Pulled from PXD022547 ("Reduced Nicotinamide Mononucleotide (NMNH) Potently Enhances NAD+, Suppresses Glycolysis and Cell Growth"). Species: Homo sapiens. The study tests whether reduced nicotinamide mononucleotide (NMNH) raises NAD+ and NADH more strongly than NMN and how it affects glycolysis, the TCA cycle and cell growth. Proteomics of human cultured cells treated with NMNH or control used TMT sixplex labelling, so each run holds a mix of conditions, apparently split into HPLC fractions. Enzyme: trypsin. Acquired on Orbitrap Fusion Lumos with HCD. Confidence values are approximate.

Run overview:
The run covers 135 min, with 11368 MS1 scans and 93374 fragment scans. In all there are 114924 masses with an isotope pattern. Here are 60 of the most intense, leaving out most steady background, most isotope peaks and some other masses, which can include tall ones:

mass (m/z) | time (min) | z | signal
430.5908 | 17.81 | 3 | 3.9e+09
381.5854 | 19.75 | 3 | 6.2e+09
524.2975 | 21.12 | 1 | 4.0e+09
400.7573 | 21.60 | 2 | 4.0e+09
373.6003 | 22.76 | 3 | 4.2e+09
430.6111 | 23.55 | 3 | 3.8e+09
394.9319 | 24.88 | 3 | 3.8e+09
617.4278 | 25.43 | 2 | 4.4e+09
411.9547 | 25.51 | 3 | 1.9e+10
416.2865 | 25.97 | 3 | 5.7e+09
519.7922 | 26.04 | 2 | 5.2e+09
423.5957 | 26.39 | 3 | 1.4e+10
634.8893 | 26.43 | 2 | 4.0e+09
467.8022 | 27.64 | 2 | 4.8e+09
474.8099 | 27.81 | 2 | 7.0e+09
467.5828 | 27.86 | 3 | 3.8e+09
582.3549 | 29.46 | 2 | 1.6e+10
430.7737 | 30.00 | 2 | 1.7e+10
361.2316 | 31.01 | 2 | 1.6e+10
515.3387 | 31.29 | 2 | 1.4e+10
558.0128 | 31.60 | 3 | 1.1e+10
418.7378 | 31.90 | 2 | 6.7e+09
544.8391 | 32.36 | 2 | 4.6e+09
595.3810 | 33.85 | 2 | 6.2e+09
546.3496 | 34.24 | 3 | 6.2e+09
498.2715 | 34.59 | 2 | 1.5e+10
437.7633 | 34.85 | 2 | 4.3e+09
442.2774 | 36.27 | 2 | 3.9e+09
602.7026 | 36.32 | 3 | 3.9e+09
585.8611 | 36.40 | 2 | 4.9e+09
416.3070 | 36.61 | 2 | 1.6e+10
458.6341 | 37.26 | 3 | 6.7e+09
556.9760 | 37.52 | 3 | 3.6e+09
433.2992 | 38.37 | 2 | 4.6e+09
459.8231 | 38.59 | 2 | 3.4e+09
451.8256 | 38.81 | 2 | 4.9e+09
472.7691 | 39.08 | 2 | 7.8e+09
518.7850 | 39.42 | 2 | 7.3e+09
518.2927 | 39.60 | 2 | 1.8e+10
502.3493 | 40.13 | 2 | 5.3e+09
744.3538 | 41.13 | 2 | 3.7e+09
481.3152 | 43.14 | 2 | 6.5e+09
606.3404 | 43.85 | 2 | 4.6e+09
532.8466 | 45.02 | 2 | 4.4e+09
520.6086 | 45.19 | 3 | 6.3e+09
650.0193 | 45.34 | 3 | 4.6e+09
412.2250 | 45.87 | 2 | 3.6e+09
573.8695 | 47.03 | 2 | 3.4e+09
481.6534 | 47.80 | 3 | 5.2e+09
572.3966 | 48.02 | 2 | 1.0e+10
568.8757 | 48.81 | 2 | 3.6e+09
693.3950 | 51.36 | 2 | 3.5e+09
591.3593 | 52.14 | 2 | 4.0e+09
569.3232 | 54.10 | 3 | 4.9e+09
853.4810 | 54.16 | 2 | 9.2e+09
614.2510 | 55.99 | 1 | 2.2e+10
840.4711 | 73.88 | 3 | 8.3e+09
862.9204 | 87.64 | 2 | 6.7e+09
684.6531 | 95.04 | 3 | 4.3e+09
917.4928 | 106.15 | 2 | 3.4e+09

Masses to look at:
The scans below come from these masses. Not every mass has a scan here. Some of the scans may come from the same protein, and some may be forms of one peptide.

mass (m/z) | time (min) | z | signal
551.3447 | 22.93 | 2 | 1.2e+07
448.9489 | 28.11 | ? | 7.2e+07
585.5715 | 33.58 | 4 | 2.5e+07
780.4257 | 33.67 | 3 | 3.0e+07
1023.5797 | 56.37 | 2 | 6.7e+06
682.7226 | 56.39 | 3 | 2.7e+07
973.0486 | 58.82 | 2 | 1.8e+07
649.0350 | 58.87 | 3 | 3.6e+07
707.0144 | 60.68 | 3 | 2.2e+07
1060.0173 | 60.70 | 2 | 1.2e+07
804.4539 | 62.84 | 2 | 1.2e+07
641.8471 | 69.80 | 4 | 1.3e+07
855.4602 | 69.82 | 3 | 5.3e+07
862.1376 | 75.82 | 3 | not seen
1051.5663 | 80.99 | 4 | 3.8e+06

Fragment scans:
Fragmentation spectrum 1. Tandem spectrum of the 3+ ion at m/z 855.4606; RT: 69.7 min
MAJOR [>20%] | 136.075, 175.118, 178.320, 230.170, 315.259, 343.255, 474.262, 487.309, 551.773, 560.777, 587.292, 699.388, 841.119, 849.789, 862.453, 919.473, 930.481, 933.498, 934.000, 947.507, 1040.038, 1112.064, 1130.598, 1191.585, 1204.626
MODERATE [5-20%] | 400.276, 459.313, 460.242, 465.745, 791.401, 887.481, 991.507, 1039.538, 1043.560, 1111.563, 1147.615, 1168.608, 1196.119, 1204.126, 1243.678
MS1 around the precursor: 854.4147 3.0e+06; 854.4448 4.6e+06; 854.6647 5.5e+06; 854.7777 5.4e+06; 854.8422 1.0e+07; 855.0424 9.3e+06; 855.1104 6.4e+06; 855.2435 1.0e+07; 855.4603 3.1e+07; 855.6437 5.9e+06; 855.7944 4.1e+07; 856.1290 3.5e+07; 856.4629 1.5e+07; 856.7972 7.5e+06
Proposed peptide: (tmt)-LGSPDYGNSALLSLPGYRPTTR (very high, 99%)
Assigned peaks:
* 136.075 = imm. Y
* 175.118 = y1
* 230.170 = tag ion
* 315.259 = a1
* 343.255 = b1
* 400.276 = b2
* 459.313 = a3
* 465.745 = y8-NH3++
* 474.262 = y4
* 487.309 = b3
* 699.388 = b5
* 849.789 = prec-NH3+++
* 862.453 = b6
* 919.473 = b7
* 930.481 = y8-NH3
* 933.498 = y17++
* 934.000 = y17++ 13C
* 947.507 = y8
* 1039.538 = y19++
* 1040.038 = y19++ 13C
* 1043.560 = y9-NH3
* 1111.563 = y21++
* 1130.598 = y10-NH3
* 1147.615 = y10
* 1191.585 = b10
* 1243.678 = y11-NH3

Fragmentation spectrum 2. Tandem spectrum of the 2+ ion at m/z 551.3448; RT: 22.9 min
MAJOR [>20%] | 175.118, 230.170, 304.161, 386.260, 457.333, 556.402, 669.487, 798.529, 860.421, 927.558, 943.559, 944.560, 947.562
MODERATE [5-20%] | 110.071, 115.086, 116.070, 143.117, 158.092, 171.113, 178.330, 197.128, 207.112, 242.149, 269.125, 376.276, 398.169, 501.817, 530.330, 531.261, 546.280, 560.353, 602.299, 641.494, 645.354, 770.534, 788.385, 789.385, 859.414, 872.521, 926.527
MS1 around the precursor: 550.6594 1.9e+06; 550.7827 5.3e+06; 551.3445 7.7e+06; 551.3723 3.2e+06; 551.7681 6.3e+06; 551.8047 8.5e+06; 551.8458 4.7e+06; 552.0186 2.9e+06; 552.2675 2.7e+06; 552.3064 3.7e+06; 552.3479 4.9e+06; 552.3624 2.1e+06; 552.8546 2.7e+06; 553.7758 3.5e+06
Proposed peptide: VK(tmt)VLEER (very high, 98%)
Assigned peaks:
* 158.092 = y1-NH3
* 175.118 = y1
* 230.170 = tag ion
* 304.161 = y2
* 457.333 = b2
* 501.817 = y6++
* 546.280 = y4
* 556.402 = b3
* 641.494 = a4
* 645.354 = y5
* 669.487 = b4
* 770.534 = a5
* 798.529 = b5
* 927.558 = b6

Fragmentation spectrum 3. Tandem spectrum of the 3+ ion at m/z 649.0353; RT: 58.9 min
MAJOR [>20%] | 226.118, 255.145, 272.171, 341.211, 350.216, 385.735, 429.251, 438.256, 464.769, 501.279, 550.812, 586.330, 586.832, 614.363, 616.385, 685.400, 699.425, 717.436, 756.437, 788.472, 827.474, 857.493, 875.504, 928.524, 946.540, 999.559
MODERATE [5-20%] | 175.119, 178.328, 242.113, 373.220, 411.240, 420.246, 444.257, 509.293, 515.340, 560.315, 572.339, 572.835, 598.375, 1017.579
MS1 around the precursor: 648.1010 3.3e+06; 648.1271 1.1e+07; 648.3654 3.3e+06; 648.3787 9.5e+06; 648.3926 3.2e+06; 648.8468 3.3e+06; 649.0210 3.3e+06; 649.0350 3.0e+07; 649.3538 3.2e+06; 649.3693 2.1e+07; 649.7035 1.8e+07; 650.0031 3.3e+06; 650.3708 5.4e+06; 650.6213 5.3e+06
Proposed peptide: (tmt)-IATTTASAATAAAIGATPR (very high, 99%)
Assigned peaks:
* 175.119 = y1
* 255.145 = y2-NH3
* 272.171 = y2
* 373.220 = y3
* 444.257 = y4
* 464.769 = y10++
* 501.279 = y5
* 515.340 = b3
* 598.375 = b4-H2O
* 614.363 = y6
* 616.385 = b4
* 685.400 = y7
* 699.425 = b5-H2O
* 717.436 = b5
* 756.437 = y8
* 788.472 = b6
* 827.474 = y9
* 857.493 = b7-H2O
* 875.504 = b7
* 928.524 = y10
* 946.540 = b8
* 999.559 = y11
* 1017.579 = b9

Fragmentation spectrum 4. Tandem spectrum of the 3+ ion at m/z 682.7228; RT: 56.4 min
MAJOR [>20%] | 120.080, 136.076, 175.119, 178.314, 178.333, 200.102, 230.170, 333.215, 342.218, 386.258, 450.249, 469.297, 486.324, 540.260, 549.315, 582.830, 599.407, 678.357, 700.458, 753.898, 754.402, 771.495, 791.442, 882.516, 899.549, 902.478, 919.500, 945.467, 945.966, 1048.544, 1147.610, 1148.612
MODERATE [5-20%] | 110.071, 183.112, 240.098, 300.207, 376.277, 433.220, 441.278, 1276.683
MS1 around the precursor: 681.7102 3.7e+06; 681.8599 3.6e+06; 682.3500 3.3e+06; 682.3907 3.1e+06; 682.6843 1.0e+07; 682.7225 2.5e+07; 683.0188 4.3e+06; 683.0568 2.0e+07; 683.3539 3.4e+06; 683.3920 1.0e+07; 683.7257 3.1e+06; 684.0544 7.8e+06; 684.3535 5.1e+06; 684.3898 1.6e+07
Proposed peptide: QK(tmt)LTAQVEQLEVFQR (very high, 98%)
Assigned peaks:
* 120.080 = imm. F
* 175.119 = y1
* 200.102 = internal AQ
* 230.170 = tag ion
* 300.207 = b3++
* 342.218 = b4-NH3++
* 433.220 = y3-NH3
* 441.278 = b6-H2O++
* 450.249 = y3
* 469.297 = b2-NH3
* 486.324 = b2
* 549.315 = y4
* 599.407 = b3
* 678.357 = y5
* 700.458 = b4
* 771.495 = b5
* 791.442 = y6
* 882.516 = b6-NH3
* 899.549 = b6
* 902.478 = y7-NH3
* 919.500 = y7
* 1048.544 = y8
* 1147.610 = y9
* 1148.612 = y9 13C

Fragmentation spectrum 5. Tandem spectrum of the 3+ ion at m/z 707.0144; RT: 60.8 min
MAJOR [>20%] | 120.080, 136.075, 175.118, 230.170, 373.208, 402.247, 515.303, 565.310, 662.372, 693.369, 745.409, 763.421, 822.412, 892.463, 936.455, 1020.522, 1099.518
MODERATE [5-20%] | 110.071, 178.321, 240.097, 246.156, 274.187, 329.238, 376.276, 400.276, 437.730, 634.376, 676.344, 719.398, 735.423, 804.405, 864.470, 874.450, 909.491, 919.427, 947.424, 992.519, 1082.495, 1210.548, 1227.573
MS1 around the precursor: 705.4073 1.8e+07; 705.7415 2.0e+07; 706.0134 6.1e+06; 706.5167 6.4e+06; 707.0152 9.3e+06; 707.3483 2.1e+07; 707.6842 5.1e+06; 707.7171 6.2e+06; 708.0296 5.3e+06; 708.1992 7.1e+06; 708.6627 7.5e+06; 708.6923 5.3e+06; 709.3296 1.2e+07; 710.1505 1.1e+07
Proposed peptide: (tmt)-VADFTEQYNEQYGAVR (very high, 99%)
Assigned peaks:
* 120.080 = imm. F
* 136.075 = imm. Y
* 175.118 = y1
* 230.170 = tag ion
* 274.187 = y2
* 329.238 = b1
* 400.276 = b2
* 402.247 = y4
* 515.303 = b3
* 565.310 = y5
* 634.376 = a4
* 662.372 = b4
* 676.344 = y6-NH3
* 693.369 = y6
* 735.423 = a5
* 745.409 = b5-H2O
* 763.421 = b5
* 804.405 = y7-H2O
* 822.412 = y7
* 864.470 = a6
* 874.450 = b6-H2O
* 892.463 = b6
* 919.427 = y8-NH3
* 936.455 = y8
* 1020.522 = b7
* 1082.495 = y9-NH3
* 1099.518 = y9
* 1210.548 = y10-NH3
* 1227.573 = y10

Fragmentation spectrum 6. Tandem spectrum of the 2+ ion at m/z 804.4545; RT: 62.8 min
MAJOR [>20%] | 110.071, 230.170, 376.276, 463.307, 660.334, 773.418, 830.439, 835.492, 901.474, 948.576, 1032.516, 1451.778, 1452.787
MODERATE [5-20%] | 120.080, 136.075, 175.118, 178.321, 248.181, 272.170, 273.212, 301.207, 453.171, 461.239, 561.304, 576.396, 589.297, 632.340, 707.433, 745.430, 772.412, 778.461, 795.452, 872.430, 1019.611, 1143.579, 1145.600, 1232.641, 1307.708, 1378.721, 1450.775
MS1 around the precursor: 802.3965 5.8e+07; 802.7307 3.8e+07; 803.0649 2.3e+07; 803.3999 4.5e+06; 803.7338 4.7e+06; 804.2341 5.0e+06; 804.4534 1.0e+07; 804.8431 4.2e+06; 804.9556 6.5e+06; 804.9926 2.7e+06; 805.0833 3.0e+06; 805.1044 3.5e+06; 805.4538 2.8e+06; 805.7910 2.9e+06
Proposed peptide: (tmt)-AC(cam)QALGAMLSK(tmt) (very high, 99%)
Assigned peaks:
* 230.170 = tag ion
* 273.212 = a1
* 301.207 = b1
* 376.276 = y1
* 461.239 = b2
* 463.307 = y2
* 561.304 = a3
* 576.396 = y3
* 589.297 = b3
* 632.340 = a4
* 660.334 = b4
* 707.433 = y4
* 773.418 = b5
* 795.452 = prec-H2O++
* 830.439 = b6
* 835.492 = y6
* 901.474 = b7
* 948.576 = y7
* 1019.611 = y8
* 1032.516 = b8
* 1145.600 = b9
* 1232.641 = b10
* 1307.708 = y10

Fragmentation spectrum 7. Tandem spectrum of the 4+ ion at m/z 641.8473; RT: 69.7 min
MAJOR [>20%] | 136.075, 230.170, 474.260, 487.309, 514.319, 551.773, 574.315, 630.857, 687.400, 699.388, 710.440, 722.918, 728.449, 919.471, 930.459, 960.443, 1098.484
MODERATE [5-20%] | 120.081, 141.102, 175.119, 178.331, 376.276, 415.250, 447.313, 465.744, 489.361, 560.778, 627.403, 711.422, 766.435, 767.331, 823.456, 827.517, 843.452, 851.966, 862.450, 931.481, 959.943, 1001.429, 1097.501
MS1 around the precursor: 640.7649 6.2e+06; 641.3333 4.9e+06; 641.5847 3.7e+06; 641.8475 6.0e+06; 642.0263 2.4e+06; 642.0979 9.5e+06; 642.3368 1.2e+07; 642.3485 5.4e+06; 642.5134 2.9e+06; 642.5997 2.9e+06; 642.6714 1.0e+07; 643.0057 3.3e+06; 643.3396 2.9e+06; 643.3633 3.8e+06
The same neutral mass as scan 1, at another charge and at about the same time. Shared peaks include that scan's b3, b5, b6, b7 and y1.
Proposed peptide: (tmt)-LGSPDYGNSALLSLPGYRPTTR (very high, 99%)
Assigned peaks:
* 136.075 = imm. Y
* 175.119 = y1
* 230.170 = tag ion
* 465.744 = y8-NH3++
* 487.309 = b3
* 574.315 = y10++
* 630.857 = y11++
* 687.400 = y12++
* 699.388 = b5
* 722.918 = y13++
* 766.435 = y14++
* 823.456 = y15++
* 843.452 = y16-NH3++
* 851.966 = y16++
* 862.450 = b6
* 919.471 = b7

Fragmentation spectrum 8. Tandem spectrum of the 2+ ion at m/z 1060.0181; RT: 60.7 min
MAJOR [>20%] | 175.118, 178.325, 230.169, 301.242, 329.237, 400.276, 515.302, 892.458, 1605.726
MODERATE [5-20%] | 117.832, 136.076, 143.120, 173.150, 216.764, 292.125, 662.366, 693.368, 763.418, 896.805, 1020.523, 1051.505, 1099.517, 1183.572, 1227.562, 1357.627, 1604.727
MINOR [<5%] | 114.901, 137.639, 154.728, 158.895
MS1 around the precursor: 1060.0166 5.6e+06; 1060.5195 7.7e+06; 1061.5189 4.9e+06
Same neutral mass as scan 5, at another charge and at about the same time. The peaks in common include scan 5's b4, b5, b6, b7, y1, y6, y9 and y10.
Proposed peptide: (tmt)-VADFTEQYNEQYGAVR (very high, 99%)
Assigned peaks:
* 136.076 = imm. Y
* 175.118 = y1
* 230.169 = tag ion
* 301.242 = a1
* 329.237 = b1
* 400.276 = b2
* 515.302 = b3
* 662.366 = b4
* 693.368 = y6
* 763.418 = b5
* 892.458 = b6
* 1020.523 = b7
* 1051.505 = prec-NH3++
* 1099.517 = y9
* 1183.572 = b8
* 1227.562 = y10
* 1604.727 = y13
* 1605.726 = y13 13C

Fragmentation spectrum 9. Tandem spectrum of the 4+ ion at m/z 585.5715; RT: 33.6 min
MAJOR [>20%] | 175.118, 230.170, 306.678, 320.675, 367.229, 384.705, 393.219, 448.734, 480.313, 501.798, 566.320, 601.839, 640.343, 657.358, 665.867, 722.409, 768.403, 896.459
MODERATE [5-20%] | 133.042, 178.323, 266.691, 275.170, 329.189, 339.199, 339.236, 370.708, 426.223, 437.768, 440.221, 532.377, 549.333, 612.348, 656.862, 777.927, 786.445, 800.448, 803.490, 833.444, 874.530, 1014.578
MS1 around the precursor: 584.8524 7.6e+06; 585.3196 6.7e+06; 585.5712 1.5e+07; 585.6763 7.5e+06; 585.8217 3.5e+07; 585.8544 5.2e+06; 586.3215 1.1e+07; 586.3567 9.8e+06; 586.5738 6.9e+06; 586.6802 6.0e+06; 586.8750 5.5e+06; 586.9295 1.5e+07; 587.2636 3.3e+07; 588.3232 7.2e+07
Proposed peptide: (tmt)-HLC(cam)QQLQAEQAAAEK(tmt)R (very high, 99%)
Assigned peaks:
* 133.042 = imm. C(cam)
* 175.118 = y1
* 230.170 = tag ion
* 266.691 = y2++
* 320.675 = b3++
* 339.236 = a1
* 367.229 = b1
* 384.705 = b4++
* 437.768 = y6++
* 440.221 = b5-NH3++
* 448.734 = b5++
* 480.313 = b2
* 501.798 = y7++
* 532.377 = y2
* 566.320 = y8++
* 601.839 = y9++
* 612.348 = a3
* 640.343 = b3
* 656.862 = y10-H2O++
* 657.358 = y10-NH3++
* 665.867 = y10++
* 722.409 = y11++
* 768.403 = b4
* 777.927 = y12-NH3++
* 786.445 = y12++
* 803.490 = y5
* 874.530 = y6
* 896.459 = b5

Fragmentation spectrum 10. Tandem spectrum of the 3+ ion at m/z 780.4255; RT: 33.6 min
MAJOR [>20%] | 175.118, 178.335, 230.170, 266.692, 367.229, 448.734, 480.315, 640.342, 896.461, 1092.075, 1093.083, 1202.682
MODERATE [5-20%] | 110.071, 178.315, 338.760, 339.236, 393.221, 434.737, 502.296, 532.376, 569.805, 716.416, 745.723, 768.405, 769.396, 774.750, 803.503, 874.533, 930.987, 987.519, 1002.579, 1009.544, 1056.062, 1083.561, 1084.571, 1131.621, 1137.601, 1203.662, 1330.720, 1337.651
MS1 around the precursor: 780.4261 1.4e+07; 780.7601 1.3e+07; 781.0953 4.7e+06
Same neutral mass as scan 9, in a different charge state and at about the same time. Recurring here: that scan's b4, b5, b5++, y1, y2, y2++, y5 and y6.
Proposed peptide: (tmt)-HLC(cam)QQLQAEQAAAEK(tmt)R (very high, 99%)
Assigned peaks:
* 110.071 = imm. H
* 175.118 = y1
* 230.170 = tag ion
* 266.692 = y2++
* 339.236 = a1
* 367.229 = b1
* 448.734 = b5++
* 480.315 = b2
* 532.376 = y2
* 640.342 = b3
* 768.405 = b4
* 774.750 = prec-NH3+++
* 803.503 = y5
* 874.533 = y6
* 896.461 = b5
* 1002.579 = y7
* 1009.544 = b6
* 1131.621 = y8
* 1137.601 = b7
* 1202.682 = y9
* 1330.720 = y10

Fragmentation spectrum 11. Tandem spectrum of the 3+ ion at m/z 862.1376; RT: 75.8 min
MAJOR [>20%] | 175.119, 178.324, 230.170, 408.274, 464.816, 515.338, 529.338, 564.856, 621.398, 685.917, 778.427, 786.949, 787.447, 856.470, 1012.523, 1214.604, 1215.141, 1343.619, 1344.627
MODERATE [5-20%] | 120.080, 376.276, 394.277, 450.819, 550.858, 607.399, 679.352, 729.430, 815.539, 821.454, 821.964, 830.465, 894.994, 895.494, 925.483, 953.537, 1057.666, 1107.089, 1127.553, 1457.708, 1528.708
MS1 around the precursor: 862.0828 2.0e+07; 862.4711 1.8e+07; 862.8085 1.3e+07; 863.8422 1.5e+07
Proposed peptide: (tmt)-VK(tmt)EIEAIESDSFVQQTFR (very high, 99%)
Assigned peaks:
* 120.080 = imm. F
* 175.119 = y1
* 230.170 = tag ion
* 408.274 = b3++
* 464.816 = b4++
* 529.338 = b5++
* 564.856 = b6++
* 621.398 = b7++
* 679.352 = y5
* 685.917 = b8++
* 729.430 = b9++
* 778.427 = y6
* 786.949 = b10++
* 787.447 = b10++ 13C
* 815.539 = b3
* 821.454 = b11-H2O++
* 830.465 = b11++
* 856.470 = prec-NH3+++
* 894.994 = b12-H2O++
* 895.494 = b12-NH3++
* 925.483 = y7
* 953.537 = b13++
* 1012.523 = y8
* 1057.666 = b5
* 1127.553 = y9
* 1343.619 = y11
* 1344.627 = y11 13C

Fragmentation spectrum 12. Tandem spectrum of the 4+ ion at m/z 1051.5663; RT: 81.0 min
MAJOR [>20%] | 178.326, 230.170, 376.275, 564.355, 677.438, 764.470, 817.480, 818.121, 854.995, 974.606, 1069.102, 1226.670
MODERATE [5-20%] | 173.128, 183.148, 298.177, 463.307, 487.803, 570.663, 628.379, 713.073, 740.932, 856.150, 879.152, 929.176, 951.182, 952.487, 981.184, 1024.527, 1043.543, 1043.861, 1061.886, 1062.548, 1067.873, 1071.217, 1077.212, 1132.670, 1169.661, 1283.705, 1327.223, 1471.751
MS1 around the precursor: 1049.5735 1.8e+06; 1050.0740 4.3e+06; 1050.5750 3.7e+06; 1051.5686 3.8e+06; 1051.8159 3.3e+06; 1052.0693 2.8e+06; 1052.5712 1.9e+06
Proposed peptide: (tmt)-SREPQAK(tmt)PQLDLSIDSLDLSC(cam)EEGTPLSITSK(tmt) at M+1 (high, 90%)
Assigned peaks:
* 230.170 = tag ion
* 298.177 = internal PLS
* 376.275 = y1
* 463.307 = y2
* 487.803 = y7++
* 564.355 = y3
* 628.379 = b7++
* 677.438 = y4
* 713.073 = b15+++
* 740.932 = b9++
* 764.470 = y5
* 818.121 = b18+++
* 854.995 = b11++
* 974.606 = y7
* 981.184 = b22+++
* 1024.527 = y17-H2O++
* 1069.102 = b15++
* 1132.670 = y9
* 1226.670 = b18++

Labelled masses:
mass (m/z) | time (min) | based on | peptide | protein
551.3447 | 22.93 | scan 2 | VK(tmt)VLEER | NUMA1
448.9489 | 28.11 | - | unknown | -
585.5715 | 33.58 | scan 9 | (tmt)-HLC(cam)QQLQAEQAAAEK(tmt)R | NUMA1
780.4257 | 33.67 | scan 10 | (tmt)-HLC(cam)QQLQAEQAAAEK(tmt)R | NUMA1
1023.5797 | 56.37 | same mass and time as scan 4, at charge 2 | QK(tmt)LTAQVEQLEVFQR | NUMA1
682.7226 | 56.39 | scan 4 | QK(tmt)LTAQVEQLEVFQR | NUMA1
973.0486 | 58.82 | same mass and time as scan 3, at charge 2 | (tmt)-IATTTASAATAAAIGATPR | NUMA1
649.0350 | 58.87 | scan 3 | (tmt)-IATTTASAATAAAIGATPR | NUMA1
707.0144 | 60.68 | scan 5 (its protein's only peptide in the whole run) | (tmt)-VADFTEQYNEQYGAVR | RBM4B (rests on one peptide)
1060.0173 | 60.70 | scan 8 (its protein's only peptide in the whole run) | (tmt)-VADFTEQYNEQYGAVR | RBM4B (rests on one peptide)
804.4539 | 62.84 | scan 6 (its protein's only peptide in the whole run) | (tmt)-AC(cam)QALGAMLSK(tmt) | NELFCD (rests on one peptide)
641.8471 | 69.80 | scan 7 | (tmt)-LGSPDYGNSALLSLPGYRPTTR | NUMA1
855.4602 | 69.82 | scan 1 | (tmt)-LGSPDYGNSALLSLPGYRPTTR | NUMA1
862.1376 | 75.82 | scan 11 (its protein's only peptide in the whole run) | (tmt)-VK(tmt)EIEAIESDSFVQQTFR | RSRC1 (rests on one peptide)
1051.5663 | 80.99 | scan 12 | (tmt)-SREPQAK(tmt)PQLDLSIDSLDLSC(cam)EEGTPLSITSK(tmt) at M+1 | NUMA1

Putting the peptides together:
- Scans 1, 2, 3, 4, 7, 9, 10 and 12: 6 peptides of Nuclear mitotic apparatus protein 1 (NUMA1, Q14980). These scans cover residues 1365-1380, 1517-1523, 1531-1545, 1709-1740, 1860-1881 and 2090-2108 of its 2115 residues.